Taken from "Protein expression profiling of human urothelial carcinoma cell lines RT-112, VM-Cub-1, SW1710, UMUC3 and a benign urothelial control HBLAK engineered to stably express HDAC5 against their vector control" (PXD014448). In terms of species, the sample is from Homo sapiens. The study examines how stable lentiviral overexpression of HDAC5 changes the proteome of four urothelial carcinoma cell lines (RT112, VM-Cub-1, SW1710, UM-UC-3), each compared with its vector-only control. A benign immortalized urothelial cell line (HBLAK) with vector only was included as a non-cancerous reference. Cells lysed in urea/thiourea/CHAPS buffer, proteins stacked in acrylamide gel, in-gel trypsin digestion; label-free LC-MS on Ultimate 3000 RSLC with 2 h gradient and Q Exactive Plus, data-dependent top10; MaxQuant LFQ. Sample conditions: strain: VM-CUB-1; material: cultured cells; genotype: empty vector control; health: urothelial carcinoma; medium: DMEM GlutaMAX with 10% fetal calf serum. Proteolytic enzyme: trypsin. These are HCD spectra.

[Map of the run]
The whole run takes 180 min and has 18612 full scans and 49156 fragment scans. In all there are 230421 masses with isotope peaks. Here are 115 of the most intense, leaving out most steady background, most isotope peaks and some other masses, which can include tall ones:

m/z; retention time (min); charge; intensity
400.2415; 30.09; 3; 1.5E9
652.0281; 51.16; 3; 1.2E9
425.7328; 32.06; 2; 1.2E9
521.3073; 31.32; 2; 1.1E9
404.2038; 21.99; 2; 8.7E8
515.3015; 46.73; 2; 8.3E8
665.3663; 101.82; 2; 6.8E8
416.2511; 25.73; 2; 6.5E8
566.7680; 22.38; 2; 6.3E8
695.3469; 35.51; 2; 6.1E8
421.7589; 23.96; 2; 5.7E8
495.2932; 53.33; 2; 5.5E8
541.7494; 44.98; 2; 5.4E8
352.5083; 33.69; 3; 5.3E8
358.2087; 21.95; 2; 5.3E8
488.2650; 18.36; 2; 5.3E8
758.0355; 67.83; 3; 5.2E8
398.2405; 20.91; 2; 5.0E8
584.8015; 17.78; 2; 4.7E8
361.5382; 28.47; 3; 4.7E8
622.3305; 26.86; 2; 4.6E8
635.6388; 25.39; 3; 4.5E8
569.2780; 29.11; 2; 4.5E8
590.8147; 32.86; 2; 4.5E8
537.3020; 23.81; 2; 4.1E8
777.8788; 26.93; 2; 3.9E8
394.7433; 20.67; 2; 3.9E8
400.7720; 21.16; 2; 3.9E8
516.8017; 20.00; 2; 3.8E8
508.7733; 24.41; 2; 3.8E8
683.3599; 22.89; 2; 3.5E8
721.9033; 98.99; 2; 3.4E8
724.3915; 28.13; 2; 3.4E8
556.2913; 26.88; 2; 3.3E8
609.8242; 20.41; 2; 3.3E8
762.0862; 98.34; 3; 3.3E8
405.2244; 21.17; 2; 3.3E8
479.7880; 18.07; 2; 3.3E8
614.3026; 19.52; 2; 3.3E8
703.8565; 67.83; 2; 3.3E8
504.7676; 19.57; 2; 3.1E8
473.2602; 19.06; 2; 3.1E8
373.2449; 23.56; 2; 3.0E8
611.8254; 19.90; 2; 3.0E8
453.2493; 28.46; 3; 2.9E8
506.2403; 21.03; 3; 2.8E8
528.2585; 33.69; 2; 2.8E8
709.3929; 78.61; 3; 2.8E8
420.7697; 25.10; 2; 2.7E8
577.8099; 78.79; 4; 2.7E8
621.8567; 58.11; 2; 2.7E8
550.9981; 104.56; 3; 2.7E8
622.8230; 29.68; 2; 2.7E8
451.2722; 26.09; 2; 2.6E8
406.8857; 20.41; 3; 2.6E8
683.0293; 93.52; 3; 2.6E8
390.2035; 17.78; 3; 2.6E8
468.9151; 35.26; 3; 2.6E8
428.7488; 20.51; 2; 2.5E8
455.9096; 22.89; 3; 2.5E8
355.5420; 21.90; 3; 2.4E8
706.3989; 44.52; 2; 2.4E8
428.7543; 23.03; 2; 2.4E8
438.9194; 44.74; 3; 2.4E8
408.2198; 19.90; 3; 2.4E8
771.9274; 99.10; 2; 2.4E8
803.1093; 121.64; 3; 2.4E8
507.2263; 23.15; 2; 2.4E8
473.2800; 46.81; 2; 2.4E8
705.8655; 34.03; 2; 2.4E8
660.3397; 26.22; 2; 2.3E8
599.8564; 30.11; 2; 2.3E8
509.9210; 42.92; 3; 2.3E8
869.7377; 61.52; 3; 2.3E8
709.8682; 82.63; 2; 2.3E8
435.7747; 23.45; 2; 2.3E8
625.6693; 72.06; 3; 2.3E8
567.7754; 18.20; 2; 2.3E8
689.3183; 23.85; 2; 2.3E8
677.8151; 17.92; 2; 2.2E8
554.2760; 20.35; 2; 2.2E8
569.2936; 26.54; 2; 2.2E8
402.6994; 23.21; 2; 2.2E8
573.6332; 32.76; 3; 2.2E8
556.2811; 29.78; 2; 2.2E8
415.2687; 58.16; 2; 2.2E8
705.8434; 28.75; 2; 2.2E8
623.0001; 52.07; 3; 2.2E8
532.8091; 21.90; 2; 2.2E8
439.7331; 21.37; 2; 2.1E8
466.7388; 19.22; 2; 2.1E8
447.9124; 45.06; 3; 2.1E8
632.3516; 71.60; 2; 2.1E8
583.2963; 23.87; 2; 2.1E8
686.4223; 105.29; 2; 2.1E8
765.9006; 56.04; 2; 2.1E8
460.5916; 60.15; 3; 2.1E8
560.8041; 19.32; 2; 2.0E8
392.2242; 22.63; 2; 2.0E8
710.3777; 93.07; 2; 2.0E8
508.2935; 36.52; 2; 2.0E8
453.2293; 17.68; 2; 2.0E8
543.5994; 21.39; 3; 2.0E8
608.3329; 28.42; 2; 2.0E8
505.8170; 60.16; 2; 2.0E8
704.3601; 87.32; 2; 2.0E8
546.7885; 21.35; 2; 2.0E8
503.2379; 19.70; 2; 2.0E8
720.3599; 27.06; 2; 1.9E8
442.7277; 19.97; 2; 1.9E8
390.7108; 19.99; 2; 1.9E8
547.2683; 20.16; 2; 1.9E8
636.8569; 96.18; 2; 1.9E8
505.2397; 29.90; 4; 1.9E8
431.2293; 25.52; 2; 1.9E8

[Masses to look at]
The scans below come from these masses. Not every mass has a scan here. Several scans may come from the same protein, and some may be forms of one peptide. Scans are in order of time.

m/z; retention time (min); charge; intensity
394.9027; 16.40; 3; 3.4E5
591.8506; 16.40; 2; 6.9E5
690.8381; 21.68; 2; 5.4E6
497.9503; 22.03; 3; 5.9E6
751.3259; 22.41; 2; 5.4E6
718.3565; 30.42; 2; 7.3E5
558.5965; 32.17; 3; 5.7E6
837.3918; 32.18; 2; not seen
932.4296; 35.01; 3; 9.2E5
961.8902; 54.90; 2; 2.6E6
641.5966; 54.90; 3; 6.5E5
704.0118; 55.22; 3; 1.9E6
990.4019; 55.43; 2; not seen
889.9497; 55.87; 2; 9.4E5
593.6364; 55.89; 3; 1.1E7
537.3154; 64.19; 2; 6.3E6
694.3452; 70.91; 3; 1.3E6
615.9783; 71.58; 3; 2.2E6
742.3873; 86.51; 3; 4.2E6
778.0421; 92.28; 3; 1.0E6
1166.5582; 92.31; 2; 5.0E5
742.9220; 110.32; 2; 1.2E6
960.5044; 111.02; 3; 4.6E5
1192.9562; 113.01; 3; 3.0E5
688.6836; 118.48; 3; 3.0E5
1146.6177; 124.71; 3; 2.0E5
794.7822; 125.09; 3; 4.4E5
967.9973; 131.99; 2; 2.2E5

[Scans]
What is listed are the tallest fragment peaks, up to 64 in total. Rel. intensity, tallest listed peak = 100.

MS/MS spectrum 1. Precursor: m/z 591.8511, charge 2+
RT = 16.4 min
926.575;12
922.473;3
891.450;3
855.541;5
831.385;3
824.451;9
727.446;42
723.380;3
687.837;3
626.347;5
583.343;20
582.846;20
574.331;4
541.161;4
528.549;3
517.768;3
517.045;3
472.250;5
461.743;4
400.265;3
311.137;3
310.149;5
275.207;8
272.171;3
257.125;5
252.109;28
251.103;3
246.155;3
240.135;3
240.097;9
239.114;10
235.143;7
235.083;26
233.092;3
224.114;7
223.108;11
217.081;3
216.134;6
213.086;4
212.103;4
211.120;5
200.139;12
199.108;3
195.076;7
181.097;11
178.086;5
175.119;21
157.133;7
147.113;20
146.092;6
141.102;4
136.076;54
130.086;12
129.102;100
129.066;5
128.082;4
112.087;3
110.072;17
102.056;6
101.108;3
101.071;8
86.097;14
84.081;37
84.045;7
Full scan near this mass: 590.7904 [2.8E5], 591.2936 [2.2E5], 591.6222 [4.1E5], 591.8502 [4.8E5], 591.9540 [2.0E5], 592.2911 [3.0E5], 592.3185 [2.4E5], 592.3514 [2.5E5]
Peptide: QQAKPVKVER
Probability: 90%
From: Hepatoma-derived growth factor-related protein 2 (HDGFL2, Q7Z4V5)
Labelled peaks:
175.119,y1
727.446,y6
855.541,y7
926.575,y8
257.125,b2
239.114,b2-H2O
240.097,b2-NH3
310.149,b3-H2O
311.137,b3-NH3
101.071,a1
582.846,p-H2O++
583.343,p-NH3++
84.045,imm E-H2O
84.081,imm K-NH3
101.108,imm K
102.056,imm E
112.087,imm R-NH3

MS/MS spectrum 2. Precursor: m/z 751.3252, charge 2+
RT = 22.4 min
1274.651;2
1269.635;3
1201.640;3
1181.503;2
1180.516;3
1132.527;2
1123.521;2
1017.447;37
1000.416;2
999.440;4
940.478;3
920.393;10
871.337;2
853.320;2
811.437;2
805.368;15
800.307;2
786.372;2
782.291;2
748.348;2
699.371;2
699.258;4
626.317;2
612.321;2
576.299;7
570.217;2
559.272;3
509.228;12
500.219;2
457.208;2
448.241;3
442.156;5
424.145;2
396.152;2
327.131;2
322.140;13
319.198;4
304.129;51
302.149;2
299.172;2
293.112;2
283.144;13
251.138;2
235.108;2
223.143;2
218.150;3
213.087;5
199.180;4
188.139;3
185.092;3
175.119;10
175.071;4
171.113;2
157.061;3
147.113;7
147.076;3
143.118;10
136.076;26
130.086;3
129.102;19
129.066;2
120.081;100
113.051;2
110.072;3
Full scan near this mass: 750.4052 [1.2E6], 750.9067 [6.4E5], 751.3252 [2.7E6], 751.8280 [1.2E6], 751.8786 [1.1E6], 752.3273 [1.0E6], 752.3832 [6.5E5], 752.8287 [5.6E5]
Peptide: SSFYPDGGDQETAK
Probability: 99%
From: Bcl-2-associated transcription factor 1 (BCLAF1, Q9NYF8)
Labelled peaks:
147.113,y1
218.150,y2
319.198,y3
448.241,y4
576.299,y5
748.348,y7
805.368,y8
920.393,y9
1017.447,y10
509.228,y10++
1180.516,y11
175.071,b2
322.140,b3
129.102,y1-H2O
130.086,y1-NH3
559.272,y5-NH3
999.440,y10-H2O
1000.416,y10-NH3
500.219,y10-H2O++
157.061,b2-H2O
304.129,b3-H2O
147.076,a2
185.092,PD-CO internal
213.087,PD internal
235.108,SF internal
327.131,PDGG internal
442.156,PDGGD internal
570.217,PDGGDQ internal
120.081,imm F
136.076,imm Y

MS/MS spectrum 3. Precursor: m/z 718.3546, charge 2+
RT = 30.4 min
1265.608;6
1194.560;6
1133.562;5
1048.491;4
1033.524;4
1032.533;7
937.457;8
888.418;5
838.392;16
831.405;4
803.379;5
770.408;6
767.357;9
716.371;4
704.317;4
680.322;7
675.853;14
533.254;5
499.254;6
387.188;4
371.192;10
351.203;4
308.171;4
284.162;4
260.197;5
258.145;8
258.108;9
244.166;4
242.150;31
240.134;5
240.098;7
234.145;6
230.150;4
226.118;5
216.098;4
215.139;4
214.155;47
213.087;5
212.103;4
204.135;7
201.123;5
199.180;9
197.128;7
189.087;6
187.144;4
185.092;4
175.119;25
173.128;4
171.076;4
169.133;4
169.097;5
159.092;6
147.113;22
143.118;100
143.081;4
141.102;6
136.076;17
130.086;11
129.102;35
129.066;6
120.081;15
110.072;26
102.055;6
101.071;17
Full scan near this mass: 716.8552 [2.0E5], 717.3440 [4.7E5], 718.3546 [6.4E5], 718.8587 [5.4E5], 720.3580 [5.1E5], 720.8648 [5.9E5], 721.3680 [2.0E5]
Peptide: [+57.0215]-IAEQVASFQEEK
Probability: 90%
From: Catenin alpha-1 (CTNNA1, P35221)
Labelled peaks:
147.113,y1
533.254,y4
680.322,y5
767.357,y6
838.392,y7
937.457,y8
1194.560,y10
1265.608,y11
242.150,b2
371.192,b3
499.254,b4
129.102,y1-H2O
130.086,y1-NH3
258.145,y2-H2O
387.188,y3-H2O
1048.491,y9-NH3
143.118,a1
214.155,a2
240.098,EQ-H2O internal
258.108,EQ internal
101.071,imm Q
102.055,imm E
120.081,imm F

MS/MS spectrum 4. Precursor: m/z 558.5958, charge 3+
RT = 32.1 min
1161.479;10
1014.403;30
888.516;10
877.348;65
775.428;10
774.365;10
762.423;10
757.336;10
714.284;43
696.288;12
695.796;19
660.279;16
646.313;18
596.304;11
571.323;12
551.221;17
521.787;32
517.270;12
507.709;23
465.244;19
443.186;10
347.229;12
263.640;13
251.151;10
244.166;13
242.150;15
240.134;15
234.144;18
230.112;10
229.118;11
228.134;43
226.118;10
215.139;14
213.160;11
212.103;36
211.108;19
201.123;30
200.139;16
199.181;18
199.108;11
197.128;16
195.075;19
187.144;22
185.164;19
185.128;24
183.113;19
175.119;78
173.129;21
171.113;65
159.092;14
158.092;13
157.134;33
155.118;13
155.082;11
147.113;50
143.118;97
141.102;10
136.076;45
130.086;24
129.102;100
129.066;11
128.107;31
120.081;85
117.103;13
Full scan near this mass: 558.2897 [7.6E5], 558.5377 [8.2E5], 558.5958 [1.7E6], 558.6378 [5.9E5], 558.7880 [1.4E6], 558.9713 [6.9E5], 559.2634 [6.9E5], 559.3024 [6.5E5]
Peptide: VALAGTFHYYSC[+57.0215]ER
Probability: 99%
From: Sterol-4-alpha-carboxylate 3-dehydrogenase, decarboxylating (NSDHL, Q15738)
Labelled peaks:
175.119,y1
551.221,y4
714.284,y5
877.348,y6
1014.403,y7
507.709,y7++
1161.479,y8
660.279,y10++
695.796,y11++
171.113,b2
158.092,y1-NH3
143.118,a2
212.103,AGT-H2O internal
230.112,AGT internal
242.150,LAG internal
120.081,imm F
136.076,imm Y

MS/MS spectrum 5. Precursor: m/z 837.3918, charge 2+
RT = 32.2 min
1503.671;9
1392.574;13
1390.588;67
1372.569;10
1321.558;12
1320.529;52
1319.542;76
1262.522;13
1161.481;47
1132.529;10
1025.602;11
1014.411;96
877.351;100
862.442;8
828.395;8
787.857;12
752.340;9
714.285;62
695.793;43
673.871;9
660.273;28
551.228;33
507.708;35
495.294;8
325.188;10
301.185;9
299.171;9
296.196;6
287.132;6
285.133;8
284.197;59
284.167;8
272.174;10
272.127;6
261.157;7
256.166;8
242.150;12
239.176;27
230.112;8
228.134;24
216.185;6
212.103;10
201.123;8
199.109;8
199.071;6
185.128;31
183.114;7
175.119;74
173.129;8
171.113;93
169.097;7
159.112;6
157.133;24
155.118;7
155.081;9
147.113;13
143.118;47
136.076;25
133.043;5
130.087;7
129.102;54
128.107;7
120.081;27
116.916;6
Same neutral mass as scan 4, at another charge and at about the same time. Recurring here: scan 4's y4, y5, y6, y7, y7++, y8, y10++ and y11++.
Peptide: VALAGTFHYYSC[+57.0215]ER
Probability: 99%
From: Sterol-4-alpha-carboxylate 3-dehydrogenase, decarboxylating (NSDHL, Q15738)
Labelled peaks:
175.119,y1
551.228,y4
714.285,y5
877.351,y6
1014.411,y7
507.708,y7++
1161.481,y8
1262.522,y9
1319.542,y10
660.273,y10++
1390.588,y11
695.793,y11++
1503.671,y12
752.340,y12++
787.857,y13++
171.113,b2
284.197,b3
287.132,y2-NH3
1372.569,y11-H2O
495.294,b6-H2O
143.118,a2
828.395,p-H2O++
157.133,AL-CO internal
185.128,AL internal
212.103,AGT-H2O internal
230.112,AGT internal
242.150,LAG internal
256.166,ALA internal
285.133,FH internal
120.081,imm F
133.043,imm C(cam)
136.076,imm Y

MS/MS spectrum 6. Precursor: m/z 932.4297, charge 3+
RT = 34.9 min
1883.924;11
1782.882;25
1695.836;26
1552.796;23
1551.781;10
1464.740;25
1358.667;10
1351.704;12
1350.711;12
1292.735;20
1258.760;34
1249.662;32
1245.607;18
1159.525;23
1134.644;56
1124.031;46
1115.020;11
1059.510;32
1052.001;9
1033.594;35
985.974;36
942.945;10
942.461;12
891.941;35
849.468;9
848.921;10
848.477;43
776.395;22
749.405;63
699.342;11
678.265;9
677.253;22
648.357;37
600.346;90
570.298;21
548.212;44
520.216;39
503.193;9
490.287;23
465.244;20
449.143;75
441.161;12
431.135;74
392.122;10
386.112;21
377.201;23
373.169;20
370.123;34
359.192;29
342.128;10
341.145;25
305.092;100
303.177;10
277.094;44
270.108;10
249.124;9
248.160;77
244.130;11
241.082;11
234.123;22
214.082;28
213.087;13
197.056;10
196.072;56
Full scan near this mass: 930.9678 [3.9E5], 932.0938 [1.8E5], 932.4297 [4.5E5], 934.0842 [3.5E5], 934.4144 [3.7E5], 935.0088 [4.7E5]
Peptide: not identified

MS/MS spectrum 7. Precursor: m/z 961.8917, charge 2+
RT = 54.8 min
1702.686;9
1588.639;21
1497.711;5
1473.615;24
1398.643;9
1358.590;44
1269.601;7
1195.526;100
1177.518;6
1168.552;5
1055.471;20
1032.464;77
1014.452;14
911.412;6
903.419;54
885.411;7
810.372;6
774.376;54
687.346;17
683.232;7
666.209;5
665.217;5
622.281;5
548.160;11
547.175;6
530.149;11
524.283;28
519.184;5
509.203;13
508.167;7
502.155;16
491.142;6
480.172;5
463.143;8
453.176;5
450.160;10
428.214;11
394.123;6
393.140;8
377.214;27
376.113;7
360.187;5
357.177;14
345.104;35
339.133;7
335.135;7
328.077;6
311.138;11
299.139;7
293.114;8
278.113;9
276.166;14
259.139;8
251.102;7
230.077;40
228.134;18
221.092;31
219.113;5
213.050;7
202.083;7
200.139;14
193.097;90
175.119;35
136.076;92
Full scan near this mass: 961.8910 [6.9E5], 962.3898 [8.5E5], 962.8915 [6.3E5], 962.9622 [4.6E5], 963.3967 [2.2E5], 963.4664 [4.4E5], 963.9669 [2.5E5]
Peptide: GYNDDYYEESYFTTR
Probability: 99%
From: Emerin (EMD, P50402)
Labelled peaks:
175.119,y1
276.166,y2
377.214,y3
524.283,y4
687.346,y5
774.376,y6
903.419,y7
1032.464,y8
1195.526,y9
1358.590,y10
1473.615,y11
1588.639,y12
1702.686,y13
221.092,b2
335.135,b3
450.160,b4
259.139,y2-NH3
360.187,y3-NH3
885.411,y7-H2O
1014.452,y8-H2O
1177.518,y9-H2O
547.175,b5-H2O
548.160,b5-NH3
193.097,a2
202.083,ND-CO internal
230.077,ND internal
251.102,SY internal
278.113,YN internal
293.114,YE internal
311.138,YF internal
345.104,NDD internal
393.140,YND internal
394.123,DDY internal
508.167,YNDD internal
136.076,imm Y

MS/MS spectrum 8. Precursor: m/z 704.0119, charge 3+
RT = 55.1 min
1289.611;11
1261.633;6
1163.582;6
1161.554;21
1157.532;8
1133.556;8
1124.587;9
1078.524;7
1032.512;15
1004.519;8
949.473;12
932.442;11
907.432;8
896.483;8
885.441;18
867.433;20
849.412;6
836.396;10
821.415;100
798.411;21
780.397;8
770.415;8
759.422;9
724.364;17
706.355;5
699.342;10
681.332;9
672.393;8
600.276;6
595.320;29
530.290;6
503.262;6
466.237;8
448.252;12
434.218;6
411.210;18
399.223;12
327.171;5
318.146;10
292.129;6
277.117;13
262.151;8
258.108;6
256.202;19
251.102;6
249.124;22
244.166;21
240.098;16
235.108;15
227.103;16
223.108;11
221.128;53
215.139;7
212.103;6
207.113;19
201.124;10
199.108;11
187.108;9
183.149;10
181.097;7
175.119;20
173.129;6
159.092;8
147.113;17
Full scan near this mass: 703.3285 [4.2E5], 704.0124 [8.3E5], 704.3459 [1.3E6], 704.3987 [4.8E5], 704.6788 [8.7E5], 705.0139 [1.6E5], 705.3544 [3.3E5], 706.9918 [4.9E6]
Peptide: EQARDVVSFEQPEFSVSR
Probability: 99%
From: Integrin beta-4 (ITGB4, P16144)
Labelled peaks:
175.119,y1
262.151,y2
448.252,y4
595.320,y5
724.364,y6
821.415,y7
411.210,y7++
949.473,y8
1078.524,y9
258.108,b2
600.276,b5
699.342,b6
798.411,b7
885.441,b8
1032.512,b9
1161.554,b10
1289.611,b11
932.442,y8-NH3
466.237,y8-H2O++
240.098,b2-H2O
292.129,b5-NH3++
681.332,b6-H2O
780.397,b7-H2O
867.433,b8-H2O
434.218,b8-H2O++
770.415,a7
1004.519,a9
1133.556,a10
187.108,VS internal
199.108,PE-CO internal
207.113,SF-CO internal
227.103,PE internal
235.108,SF internal
249.124,FE-CO internal
277.117,FE internal

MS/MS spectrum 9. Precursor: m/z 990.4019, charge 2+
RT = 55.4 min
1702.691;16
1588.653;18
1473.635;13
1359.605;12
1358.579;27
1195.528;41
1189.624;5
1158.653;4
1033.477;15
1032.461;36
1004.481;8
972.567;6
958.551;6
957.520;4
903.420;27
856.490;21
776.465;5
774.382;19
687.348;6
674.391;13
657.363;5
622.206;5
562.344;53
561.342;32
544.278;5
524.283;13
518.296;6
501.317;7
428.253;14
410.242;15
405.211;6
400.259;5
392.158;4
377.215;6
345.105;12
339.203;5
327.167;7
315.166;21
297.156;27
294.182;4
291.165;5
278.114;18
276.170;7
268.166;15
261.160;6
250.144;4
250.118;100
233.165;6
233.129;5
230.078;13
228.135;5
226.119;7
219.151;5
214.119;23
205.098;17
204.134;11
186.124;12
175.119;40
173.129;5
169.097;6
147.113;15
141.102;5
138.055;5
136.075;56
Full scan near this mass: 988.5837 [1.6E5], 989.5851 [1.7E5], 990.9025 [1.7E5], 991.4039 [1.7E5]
Against scan 7, this peptide measures about 57.02 Da heavier. The peaks in common include scan 7's y6, y7, y8, y9, y10, y11, y12 and y13. Moved by the same mass: scan 7's b2 to 278.114, b3 to 392.158.
Peptide: [+57.0215]-GYNDDYYEESYFTTR
Probability: 65%
From: Emerin (EMD, P50402), if the peptide is right
Labelled peaks:
175.119,y1
276.170,y2
377.215,y3
524.283,y4
687.348,y5
774.382,y6
903.420,y7
1032.461,y8
1195.528,y9
1358.579,y10
1473.635,y11
1588.653,y12
1702.691,y13
278.114,b2
392.158,b3
622.206,b5
250.118,a2
230.078,ND internal
345.105,NDD internal
136.075,imm Y

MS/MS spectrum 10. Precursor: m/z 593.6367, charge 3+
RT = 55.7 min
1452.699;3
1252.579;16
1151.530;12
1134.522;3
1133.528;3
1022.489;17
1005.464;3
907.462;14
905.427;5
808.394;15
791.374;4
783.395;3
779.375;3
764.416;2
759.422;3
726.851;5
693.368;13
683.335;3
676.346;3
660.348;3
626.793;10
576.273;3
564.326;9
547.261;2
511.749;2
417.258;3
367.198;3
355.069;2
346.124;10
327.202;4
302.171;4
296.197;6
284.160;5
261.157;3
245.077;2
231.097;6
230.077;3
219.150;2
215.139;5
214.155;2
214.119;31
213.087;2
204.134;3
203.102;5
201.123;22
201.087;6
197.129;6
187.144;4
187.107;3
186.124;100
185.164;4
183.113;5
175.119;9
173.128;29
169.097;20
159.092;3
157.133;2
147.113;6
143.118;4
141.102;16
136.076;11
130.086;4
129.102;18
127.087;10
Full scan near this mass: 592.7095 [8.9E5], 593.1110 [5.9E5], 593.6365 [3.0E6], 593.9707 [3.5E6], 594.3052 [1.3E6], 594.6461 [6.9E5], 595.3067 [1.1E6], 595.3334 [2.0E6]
Peptide: NVISLTEDVDEFRNK
Probability: 99%
From: Integrin beta-4 (ITGB4, P16144)
Labelled peaks:
147.113,y1
261.157,y2
417.258,y3
564.326,y4
693.368,y5
808.394,y6
907.462,y7
1022.489,y8
511.749,y8++
1151.530,y9
576.273,y9++
1252.579,y10
626.793,y10++
683.335,y11++
1452.699,y12
726.851,y12++
783.395,y13++
214.119,b2
327.202,b3
129.102,y1-H2O
130.086,y1-NH3
676.346,y5-NH3
791.374,y6-NH3
1005.464,y8-NH3
1133.528,y9-H2O
186.124,a2
173.128,IS-CO internal
183.113,IS-H2O internal
187.144,LT-CO internal
197.129,LT-H2O internal
201.123,IS internal
203.102,TE-CO internal
213.087,TE-H2O internal
215.139,LT internal
231.097,TE internal
245.077,ED internal
284.160,SLT-H2O internal
302.171,SLT internal
346.124,TED internal
547.261,EFRN internal
1134.522,y9-H2O isotope

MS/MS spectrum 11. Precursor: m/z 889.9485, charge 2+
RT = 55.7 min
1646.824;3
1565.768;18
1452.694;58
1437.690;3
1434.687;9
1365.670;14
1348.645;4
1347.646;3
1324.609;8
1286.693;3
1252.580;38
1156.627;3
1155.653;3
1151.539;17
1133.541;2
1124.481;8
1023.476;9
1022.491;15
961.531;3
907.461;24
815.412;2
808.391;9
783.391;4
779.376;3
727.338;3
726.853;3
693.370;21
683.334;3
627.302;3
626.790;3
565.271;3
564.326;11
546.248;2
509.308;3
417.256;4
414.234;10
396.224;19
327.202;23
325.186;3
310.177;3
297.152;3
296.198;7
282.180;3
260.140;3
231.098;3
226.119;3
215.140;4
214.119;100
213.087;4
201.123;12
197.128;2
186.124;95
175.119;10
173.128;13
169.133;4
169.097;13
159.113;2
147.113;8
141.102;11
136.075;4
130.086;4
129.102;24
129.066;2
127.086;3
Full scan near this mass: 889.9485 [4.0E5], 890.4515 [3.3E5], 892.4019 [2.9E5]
Same neutral mass as scan 10, in a different charge state and at about the same time. Shared peaks include that scan's y8, y9, y10, y10++, y11++, y12, y12++ and y13++.
Peptide: NVISLTEDVDEFRNK
Probability: 99%
From: Integrin beta-4 (ITGB4, P16144)
Labelled peaks:
147.113,y1
417.256,y3
564.326,y4
693.370,y5
808.391,y6
907.461,y7
1022.491,y8
1151.539,y9
1252.580,y10
626.790,y10++
1365.670,y11
683.334,y11++
1452.694,y12
726.853,y12++
1565.768,y13
783.391,y13++
214.119,b2
327.202,b3
414.234,b4
129.102,y1-H2O
130.086,y1-NH3
1347.646,y11-H2O
1348.645,y11-NH3
1434.687,y12-H2O
1646.824,y14-H2O
310.177,b3-NH3
396.224,b4-H2O
509.308,b5-H2O
186.124,a2
173.128,IS-CO internal
197.128,LT-H2O internal
201.123,IS internal
213.087,TE-H2O internal
215.140,LT internal
231.098,TE internal

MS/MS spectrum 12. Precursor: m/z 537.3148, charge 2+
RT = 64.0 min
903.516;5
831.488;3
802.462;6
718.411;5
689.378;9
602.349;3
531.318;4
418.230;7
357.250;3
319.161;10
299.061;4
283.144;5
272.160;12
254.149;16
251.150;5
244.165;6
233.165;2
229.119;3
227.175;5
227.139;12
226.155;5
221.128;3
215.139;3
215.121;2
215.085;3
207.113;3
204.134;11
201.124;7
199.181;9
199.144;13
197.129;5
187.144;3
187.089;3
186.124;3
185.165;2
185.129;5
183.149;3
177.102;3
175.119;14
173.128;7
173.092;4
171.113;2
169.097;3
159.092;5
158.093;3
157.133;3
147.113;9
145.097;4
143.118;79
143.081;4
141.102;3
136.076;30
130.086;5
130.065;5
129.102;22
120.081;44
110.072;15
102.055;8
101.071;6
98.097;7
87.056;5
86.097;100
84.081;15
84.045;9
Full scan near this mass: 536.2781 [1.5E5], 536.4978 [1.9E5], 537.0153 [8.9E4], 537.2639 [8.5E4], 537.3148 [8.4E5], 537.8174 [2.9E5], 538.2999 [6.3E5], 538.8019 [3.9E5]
Peptide: [+57.0215]-LTLSALVDGK
Probability: 90%
From: Non-selective voltage-gated ion channel VDAC2 (VDAC2, P45880)
Labelled peaks:
147.113,y1
204.134,y2
319.161,y3
418.230,y4
531.318,y5
602.349,y6
689.378,y7
802.462,y8
903.516,y9
171.113,b1
272.160,b2
129.102,y1-H2O
130.086,y1-NH3
186.124,y2-H2O
254.149,b2-H2O
143.118,a1
244.165,a2
357.250,a3
157.133,AL-CO internal
173.128,LS-CO internal
185.129,AL internal
187.144,TL-CO internal
197.129,TL-H2O internal
201.124,LS internal
215.139,TL internal
84.081,imm K-NH3
86.097,imm L/I

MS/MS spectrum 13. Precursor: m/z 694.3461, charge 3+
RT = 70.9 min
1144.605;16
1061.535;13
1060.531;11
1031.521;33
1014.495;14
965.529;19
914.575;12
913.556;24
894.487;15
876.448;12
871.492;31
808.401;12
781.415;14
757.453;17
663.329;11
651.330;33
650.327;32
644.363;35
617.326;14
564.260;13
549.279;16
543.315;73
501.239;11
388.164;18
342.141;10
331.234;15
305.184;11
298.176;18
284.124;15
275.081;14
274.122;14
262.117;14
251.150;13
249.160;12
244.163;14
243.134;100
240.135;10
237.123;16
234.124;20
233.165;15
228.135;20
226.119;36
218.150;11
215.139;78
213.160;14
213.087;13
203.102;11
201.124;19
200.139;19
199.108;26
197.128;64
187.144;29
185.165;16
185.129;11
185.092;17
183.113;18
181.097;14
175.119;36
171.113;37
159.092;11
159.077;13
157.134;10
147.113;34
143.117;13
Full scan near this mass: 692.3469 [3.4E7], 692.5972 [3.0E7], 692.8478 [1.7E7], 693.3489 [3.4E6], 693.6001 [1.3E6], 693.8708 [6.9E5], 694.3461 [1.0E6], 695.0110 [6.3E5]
Peptide: DAKDYADSIHAIFVETSAK
Probability: 90%
From: Ras-related protein Rab-22A (RAB22A, Q9UL26)
Labelled peaks:
147.113,y1
218.150,y2
305.184,y3
781.415,y7
894.487,y8
965.529,y9
200.139,y2-H2O
201.124,y2-NH3
617.326,y6-NH3
159.077,a2

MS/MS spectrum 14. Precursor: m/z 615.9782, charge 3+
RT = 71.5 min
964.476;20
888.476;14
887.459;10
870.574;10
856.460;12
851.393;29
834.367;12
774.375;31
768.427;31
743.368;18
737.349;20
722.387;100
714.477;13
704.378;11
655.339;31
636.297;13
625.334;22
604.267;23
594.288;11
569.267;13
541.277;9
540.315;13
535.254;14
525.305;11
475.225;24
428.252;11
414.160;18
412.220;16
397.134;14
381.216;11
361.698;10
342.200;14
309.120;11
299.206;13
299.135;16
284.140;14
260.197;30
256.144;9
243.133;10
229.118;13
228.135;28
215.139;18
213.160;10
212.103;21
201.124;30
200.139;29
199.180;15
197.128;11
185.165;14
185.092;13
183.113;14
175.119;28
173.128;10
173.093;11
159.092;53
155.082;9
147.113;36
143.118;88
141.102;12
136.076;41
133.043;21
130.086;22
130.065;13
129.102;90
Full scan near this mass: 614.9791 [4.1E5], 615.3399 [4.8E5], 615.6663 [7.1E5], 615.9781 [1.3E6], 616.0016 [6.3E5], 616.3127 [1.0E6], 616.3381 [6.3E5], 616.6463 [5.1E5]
Peptide: [+57.0215]-LKEPWPNSDPPFSFK
Probability: 70%
Other contenders: LK[+57.0215]EPWPNSDPPFSFK 5%
These differ only in where the modification sits.
From: Integrin beta-4 (ITGB4, P16144), if the peptide is right
Labelled peaks, taking the likeliest candidate:
147.113,y1
381.216,y3
625.334,y5
722.387,y6
361.698,y6++
299.206,b2
428.252,b3
525.305,b4
129.102,y1-H2O
130.086,y1-NH3
704.378,y6-H2O
141.102,b2-H2O++
143.118,a1
299.135,PNS internal
414.160,PNSD internal
541.277,KEPW internal
159.092,imm W

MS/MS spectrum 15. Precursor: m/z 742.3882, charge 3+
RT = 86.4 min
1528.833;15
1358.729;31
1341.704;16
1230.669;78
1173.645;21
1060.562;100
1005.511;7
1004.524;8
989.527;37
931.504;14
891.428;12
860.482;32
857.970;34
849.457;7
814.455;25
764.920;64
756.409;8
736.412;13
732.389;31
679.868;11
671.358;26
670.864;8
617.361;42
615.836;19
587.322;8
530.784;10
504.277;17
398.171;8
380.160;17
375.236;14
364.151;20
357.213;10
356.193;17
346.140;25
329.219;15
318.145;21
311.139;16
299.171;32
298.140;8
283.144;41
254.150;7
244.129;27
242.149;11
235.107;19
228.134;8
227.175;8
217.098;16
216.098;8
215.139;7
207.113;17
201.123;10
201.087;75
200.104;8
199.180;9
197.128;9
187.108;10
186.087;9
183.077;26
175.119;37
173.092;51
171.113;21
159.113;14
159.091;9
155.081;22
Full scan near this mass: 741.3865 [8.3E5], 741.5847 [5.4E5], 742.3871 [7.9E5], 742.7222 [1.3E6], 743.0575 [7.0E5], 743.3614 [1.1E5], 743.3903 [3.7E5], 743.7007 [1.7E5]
Peptide: EAYFSVGLQGIAEKDIETVR
Probability: 99%
From: Presequence protease, mitochondrial (PITRM1, Q5JRX3)
Labelled peaks:
175.119,y1
375.236,y3
504.277,y4
617.361,y5
732.389,y6
860.482,y7
989.527,y8
1060.562,y9
530.784,y9++
1173.645,y10
587.322,y10++
1230.669,y11
615.836,y11++
1358.729,y12
679.868,y12++
736.412,y13++
1528.833,y14
764.920,y14++
814.455,y15++
857.970,y16++
931.504,y17++
201.087,b2
364.151,b3
244.129,y4-NH3++
1341.704,y12-NH3
670.864,y12-H2O++
671.358,y12-NH3++
756.409,y14-NH3++
849.457,y16-NH3++
1004.524,y18-NH3++
183.077,b2-H2O
346.140,b3-H2O
173.092,a2
159.113,SV-CO internal
171.113,GL internal
186.087,QG internal
187.108,SV internal
201.123,TV internal
207.113,AY-CO internal
235.107,AY internal
242.149,LQ internal
283.144,YF-CO internal
299.171,GLQ internal
311.139,YF internal
356.193,GLQG internal
357.213,KDI internal
380.160,YFS-H2O internal
398.171,YFS internal

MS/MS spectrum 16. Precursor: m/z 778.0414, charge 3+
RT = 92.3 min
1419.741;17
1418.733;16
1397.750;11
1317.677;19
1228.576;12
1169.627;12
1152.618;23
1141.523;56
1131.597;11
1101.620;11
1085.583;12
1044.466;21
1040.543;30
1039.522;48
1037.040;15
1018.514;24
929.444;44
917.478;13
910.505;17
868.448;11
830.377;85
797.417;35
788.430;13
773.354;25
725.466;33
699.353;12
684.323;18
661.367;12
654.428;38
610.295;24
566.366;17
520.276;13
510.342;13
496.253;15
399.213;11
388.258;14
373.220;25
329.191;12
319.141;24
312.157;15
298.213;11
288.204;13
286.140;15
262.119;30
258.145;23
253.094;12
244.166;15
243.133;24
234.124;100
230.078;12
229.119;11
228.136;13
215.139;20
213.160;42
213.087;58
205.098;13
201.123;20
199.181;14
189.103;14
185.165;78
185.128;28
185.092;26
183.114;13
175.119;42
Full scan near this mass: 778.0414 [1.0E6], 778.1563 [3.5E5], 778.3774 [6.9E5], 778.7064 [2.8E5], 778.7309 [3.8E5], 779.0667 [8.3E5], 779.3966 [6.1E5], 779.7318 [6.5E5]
Peptide: ALIESGLGTDFSPDVGYNGYTR
Probability: 99%
From: Presequence protease, mitochondrial (PITRM1, Q5JRX3)
Labelled peaks:
175.119,y1
496.253,y4
610.295,y5
773.354,y6
830.377,y7
929.444,y8
1044.466,y9
1141.523,y10
1228.576,y11
185.128,b2
298.213,b3
228.136,GLG internal
258.145,SGL internal
312.157,PDV internal

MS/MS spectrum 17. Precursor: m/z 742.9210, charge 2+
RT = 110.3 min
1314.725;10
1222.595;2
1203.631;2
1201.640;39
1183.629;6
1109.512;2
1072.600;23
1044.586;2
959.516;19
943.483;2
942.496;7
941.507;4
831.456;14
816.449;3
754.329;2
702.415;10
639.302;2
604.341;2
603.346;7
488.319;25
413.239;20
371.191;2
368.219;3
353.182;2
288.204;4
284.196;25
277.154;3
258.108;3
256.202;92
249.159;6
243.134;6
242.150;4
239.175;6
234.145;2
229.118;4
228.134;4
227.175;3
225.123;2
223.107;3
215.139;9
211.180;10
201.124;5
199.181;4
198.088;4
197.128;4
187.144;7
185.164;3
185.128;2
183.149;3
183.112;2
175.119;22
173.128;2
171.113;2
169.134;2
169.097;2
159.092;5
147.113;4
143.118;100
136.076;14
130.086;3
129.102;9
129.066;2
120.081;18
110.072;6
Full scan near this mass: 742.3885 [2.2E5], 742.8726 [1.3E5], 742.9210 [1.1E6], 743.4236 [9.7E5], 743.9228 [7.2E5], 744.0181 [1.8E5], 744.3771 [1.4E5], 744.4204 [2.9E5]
Peptide: [+57.0215]-LLELQEVDSLLR
Probability: 80%
From: Integrin beta-4 (ITGB4, P16144), if the peptide is right
Labelled peaks:
175.119,y1
288.204,y2
488.319,y4
603.346,y5
702.415,y6
831.456,y7
959.516,y8
1072.600,y9
1201.640,y10
1314.725,y11
171.113,b1
284.196,b2
413.239,b3
941.507,y8-H2O
942.496,y8-NH3
1183.629,y10-H2O
143.118,a1
256.202,a2
173.128,SL-CO internal
183.112,SL-H2O internal
199.181,LL-CO internal
201.124,SL internal
215.139,LE-CO internal
225.123,LE-H2O internal
227.175,LL internal
229.118,EV internal
242.150,LQ internal
243.134,LE internal
258.108,QE internal
353.182,ELQ-H2O internal
371.191,ELQ internal

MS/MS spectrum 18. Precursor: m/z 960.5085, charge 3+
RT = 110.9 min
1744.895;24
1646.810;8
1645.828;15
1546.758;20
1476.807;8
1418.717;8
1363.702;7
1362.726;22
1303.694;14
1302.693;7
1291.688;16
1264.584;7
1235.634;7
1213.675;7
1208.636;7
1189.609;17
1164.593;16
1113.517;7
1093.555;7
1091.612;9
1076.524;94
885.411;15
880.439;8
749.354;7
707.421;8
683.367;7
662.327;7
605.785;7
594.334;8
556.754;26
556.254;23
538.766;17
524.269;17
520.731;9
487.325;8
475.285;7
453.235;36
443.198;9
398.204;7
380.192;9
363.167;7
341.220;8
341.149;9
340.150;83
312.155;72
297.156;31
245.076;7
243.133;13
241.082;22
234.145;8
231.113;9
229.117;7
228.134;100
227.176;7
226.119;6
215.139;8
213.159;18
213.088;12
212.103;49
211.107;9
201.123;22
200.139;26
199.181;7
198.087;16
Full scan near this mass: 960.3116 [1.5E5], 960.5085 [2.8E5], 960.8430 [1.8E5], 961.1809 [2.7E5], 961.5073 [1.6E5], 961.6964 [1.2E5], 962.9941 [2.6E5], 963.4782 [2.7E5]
Peptide: LNIPNPAQTSVVVEDLLPNH[+57.0215]SYVFR
Probability: 35%
From: Integrin beta-4 (ITGB4, P16144), if the peptide is right
Labelled peaks:
1076.524,y8
538.766,y8++
1189.609,y9
1302.693,y10
1546.758,y12
1645.828,y13
1744.895,y14
1164.593,y20++
228.134,b2
341.220,b3
211.107,b2-NH3
200.139,a2
297.156,PAQ internal
380.192,PNPA internal
398.204,PAQT internal

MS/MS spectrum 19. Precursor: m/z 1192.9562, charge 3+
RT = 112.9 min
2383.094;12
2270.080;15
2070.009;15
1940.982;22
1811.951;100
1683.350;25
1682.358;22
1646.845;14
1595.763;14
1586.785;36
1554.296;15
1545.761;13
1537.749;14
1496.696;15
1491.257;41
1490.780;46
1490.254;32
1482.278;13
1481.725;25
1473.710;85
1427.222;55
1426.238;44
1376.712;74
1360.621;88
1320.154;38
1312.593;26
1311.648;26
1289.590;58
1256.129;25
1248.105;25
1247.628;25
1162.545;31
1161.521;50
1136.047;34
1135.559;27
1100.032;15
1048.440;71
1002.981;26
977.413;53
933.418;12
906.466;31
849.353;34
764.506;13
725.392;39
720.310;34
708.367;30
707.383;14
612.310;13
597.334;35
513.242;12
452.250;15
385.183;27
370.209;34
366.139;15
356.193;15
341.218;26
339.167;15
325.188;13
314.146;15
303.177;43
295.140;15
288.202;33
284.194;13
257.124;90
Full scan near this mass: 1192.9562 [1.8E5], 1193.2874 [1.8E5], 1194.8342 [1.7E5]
Peptide: LVAGQQQVLQQLAEEEPKLLAQLAQEC[+57.0215]QEQR via the M+1 peak
Probability: 99%
From: 1-phosphatidylinositol 4,5-bisphosphate phosphodiesterase beta-3 (PLCB3, Q01970)
Labelled peaks:
303.177,y2
720.310,y5
849.353,y6
977.413,y7
1048.440,y8
1161.521,y9
1289.590,y10
1360.621,y11
1473.710,y12
1586.785,y13
1811.951,y15
906.466,y15++
1940.982,y16
2070.009,y17
1100.032,y18++
2270.080,y19
1135.559,y19++
1256.129,y21++
1320.154,y22++
1376.712,y23++
1426.238,y24++
1490.254,y25++
1554.296,y26++
1646.845,y28++
1682.358,y29++
284.194,b3
341.218,b4
597.334,b6
725.392,b7
1247.628,y21-NH3++
1311.648,y22-NH3++
1481.725,y25-NH3++
1545.761,y26-NH3++
452.250,b5-NH3
707.383,b7-H2O
708.367,b7-NH3
257.124,QQ internal
314.146,GQQ internal
356.193,QQV internal
370.209,LQQ internal
385.183,QQQ internal

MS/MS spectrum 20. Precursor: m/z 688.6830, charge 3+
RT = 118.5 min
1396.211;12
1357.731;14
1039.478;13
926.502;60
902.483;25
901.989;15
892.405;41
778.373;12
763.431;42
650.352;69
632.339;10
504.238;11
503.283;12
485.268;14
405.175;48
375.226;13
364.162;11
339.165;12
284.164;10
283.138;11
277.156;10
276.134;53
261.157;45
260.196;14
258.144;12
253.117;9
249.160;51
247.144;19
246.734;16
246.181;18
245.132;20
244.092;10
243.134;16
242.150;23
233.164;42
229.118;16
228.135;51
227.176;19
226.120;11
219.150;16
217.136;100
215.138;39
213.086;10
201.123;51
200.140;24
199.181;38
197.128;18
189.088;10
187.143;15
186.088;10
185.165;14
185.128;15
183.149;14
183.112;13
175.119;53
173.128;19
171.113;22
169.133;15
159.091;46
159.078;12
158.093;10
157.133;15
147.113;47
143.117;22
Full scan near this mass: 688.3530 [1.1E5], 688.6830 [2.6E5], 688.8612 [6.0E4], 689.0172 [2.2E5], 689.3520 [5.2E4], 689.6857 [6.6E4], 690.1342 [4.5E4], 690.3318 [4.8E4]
Peptide: DGKISFDEFVYIFQEVK
Probability: 99%
From: Plastin-3 (PLS3, P13797)
Labelled peaks:
147.113,y1
246.181,y2
375.226,y3
503.283,y4
650.352,y5
763.431,y6
926.502,y7
892.405,b8
1039.478,b9
485.268,y4-H2O
632.339,y5-H2O
283.138,b3-H2O
405.175,FQE internal

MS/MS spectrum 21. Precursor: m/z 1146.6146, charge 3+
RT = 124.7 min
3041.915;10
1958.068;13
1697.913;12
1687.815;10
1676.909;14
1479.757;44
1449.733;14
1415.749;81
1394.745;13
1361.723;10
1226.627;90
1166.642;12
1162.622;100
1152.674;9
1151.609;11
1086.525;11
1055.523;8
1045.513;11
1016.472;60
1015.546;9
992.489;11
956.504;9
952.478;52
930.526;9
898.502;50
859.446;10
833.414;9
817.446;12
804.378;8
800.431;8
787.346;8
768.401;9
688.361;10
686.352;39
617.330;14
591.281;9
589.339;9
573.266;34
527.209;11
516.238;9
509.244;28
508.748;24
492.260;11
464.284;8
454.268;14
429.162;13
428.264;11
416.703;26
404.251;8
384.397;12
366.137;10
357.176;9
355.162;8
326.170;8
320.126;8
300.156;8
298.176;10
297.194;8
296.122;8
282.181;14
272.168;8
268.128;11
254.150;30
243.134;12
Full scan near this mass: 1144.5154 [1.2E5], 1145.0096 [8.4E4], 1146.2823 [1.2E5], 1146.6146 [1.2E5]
Peptide: SIFGDALLIEPLDKYPLAPGVPLPSPQDLM[+15.9949]GR via the M+2 peak
Probability: 90%
From: 1-phosphatidylinositol 4,5-bisphosphate phosphodiesterase beta-3 (PLCB3, Q01970)
Labelled peaks:
492.260,y4
416.703,y7++
1016.472,y9
508.748,y9++
1226.627,y11
1479.757,y14
591.281,b6
817.446,b8
930.526,b9
428.264,y4-CH4SO
768.401,y7-CH4SO
1162.622,y11-CH4SO
573.266,b6-H2O
686.352,b7-H2O
254.150,PGV internal
282.181,PLA internal
298.176,LPS internal
300.156,DAL internal
320.126,FGD internal
326.170,PLD internal
357.176,QDL internal
454.268,PLDK internal
464.284,PGVPL internal
617.330,PLDKY internal

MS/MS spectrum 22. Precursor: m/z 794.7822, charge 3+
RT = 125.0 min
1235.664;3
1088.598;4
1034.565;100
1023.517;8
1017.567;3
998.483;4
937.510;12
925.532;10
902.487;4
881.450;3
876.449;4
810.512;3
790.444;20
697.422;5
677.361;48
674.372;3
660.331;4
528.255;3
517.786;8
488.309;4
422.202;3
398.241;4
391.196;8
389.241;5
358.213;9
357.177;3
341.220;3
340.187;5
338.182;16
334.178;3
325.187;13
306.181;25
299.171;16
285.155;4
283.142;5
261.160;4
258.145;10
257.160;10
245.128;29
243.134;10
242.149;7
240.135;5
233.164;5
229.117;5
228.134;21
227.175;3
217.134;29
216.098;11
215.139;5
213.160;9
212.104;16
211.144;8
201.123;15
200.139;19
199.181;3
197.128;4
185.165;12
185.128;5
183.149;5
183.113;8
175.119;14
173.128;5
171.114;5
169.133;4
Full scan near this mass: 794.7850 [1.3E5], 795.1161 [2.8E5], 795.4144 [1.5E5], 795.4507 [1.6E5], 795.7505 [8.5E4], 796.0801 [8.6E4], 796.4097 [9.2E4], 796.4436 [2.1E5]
Peptide: LVKENLIDYFIPFLPLEYR
Probability: 90%
From: Torsin-3A (TOR3A, Q9H497)
Labelled peaks:
175.119,y1
338.182,y2
677.361,y5
790.444,y6
937.510,y7
1034.565,y8
517.786,y8++
213.160,b2
697.422,b6
810.512,b7
925.532,b8
1088.598,b9
1235.664,b10
660.331,y5-NH3
185.165,a2
183.149,IP-CO internal
199.181,LI-CO internal
200.139,NL-CO internal
201.123,ID-CO internal
211.144,IP internal
215.139,LE-CO internal
217.134,PF-CO internal
227.175,LI internal
228.134,NL internal
229.117,ID internal
233.164,FI-CO internal
240.135,KE-H2O internal
243.134,LE internal
245.128,PF internal
258.145,KE internal
261.160,FI internal
340.187,PLE internal
341.220,NLI internal
357.177,ENL internal
358.213,FIP internal

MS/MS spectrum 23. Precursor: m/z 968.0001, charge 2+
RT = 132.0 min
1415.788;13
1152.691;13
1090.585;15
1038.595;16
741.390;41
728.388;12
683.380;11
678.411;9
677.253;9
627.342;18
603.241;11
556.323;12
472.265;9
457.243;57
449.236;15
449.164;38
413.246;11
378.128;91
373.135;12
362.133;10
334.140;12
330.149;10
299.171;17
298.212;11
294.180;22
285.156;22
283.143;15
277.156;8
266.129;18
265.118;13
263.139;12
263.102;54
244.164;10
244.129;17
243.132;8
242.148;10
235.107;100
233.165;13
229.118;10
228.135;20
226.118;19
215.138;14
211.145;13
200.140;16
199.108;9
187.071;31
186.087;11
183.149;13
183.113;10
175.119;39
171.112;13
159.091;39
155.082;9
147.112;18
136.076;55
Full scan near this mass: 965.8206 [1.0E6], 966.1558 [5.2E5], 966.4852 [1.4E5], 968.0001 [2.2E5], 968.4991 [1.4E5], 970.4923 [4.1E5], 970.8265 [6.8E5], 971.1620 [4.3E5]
Peptide: DFDAATYLALINAVYFK
Probability: 99%
From: Neuroserpin (SERPINI1, Q99574)
Labelled peaks:
147.112,y1
294.180,y2
457.243,y3
627.342,y5
741.390,y6
1038.595,y9
1415.788,y12
263.102,b2
378.128,b3
449.164,b4
277.156,y2-NH3
603.241,b6-H2O
235.107,a2
171.112,AV internal
186.087,NA internal
187.071,DA internal
200.140,IN-CO internal
226.118,AAT-H2O internal
228.135,IN internal
244.129,AAT internal
263.139,VY internal
265.118,TY internal
285.156,NAV internal
298.212,LAL internal
299.171,INA internal
334.140,FDA internal
449.236,ATYL internal
136.076,imm Y

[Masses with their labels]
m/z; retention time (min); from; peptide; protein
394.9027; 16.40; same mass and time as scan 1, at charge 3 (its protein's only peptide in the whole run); QQAKPVKVER; HDGFL2 (rests on one peptide)
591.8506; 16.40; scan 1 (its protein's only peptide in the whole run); QQAKPVKVER; HDGFL2 (rests on one peptide)
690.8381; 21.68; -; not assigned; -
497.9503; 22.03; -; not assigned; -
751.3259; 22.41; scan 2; SSFYPDGGDQETAK; BCLAF1
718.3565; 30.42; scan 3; [+57.0215]-IAEQVASFQEEK; CTNNA1
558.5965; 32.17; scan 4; VALAGTFHYYSC[+57.0215]ER; NSDHL
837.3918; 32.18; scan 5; VALAGTFHYYSC[+57.0215]ER; NSDHL
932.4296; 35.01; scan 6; not assigned; -
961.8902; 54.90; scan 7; GYNDDYYEESYFTTR; EMD
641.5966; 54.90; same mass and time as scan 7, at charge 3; GYNDDYYEESYFTTR; EMD
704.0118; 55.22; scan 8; EQARDVVSFEQPEFSVSR; ITGB4
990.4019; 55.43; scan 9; [+57.0215]-GYNDDYYEESYFTTR (uncertain); EMD, if the peptide is right
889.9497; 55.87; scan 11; NVISLTEDVDEFRNK; ITGB4
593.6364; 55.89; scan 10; NVISLTEDVDEFRNK; ITGB4
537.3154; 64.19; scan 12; [+57.0215]-LTLSALVDGK; VDAC2
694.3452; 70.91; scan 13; DAKDYADSIHAIFVETSAK; RAB22A
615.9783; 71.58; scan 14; [+57.0215]-LKEPWPNSDPPFSFK (uncertain); ITGB4, if the peptide is right
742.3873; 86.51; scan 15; EAYFSVGLQGIAEKDIETVR; PITRM1
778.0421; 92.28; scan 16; ALIESGLGTDFSPDVGYNGYTR; PITRM1
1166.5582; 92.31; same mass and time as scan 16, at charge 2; ALIESGLGTDFSPDVGYNGYTR; PITRM1
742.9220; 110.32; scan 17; [+57.0215]-LLELQEVDSLLR (uncertain); ITGB4, if the peptide is right
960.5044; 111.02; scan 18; LNIPNPAQTSVVVEDLLPNH[+57.0215]SYVFR (only a guess); ITGB4, if the peptide is right
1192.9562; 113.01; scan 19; LVAGQQQVLQQLAEEEPKLLAQLAQEC[+57.0215]QEQR via the M+1 peak; PLCB3
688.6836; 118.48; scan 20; DGKISFDEFVYIFQEVK; PLS3
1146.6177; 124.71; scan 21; SIFGDALLIEPLDKYPLAPGVPLPSPQDLM[+15.9949]GR via the M+2 peak; PLCB3
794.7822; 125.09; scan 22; LVKENLIDYFIPFLPLEYR; TOR3A
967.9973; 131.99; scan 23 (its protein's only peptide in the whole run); DFDAATYLALINAVYFK; SERPINI1 (rests on one peptide)

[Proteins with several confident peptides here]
- Scans 8, 10 and 11: 2 peptides of Integrin beta-4 (ITGB4, P16144). These scans cover residues 205-219 and 986-1003 of its 1822 residues. Scans 14, 17 and 18 may belong here too.
- Scans 15 and 16: 2 peptides of Presequence protease, mitochondrial (PITRM1, Q5JRX3). These scans cover residues 364-405 of its 1037 residues.
- Scans 19 and 21: 2 peptides of 1-phosphatidylinositol 4,5-bisphosphate phosphodiesterase beta-3 (PLCB3, Q01970). These scans cover residues 431-462 and 1150-1180 of its 1234 residues.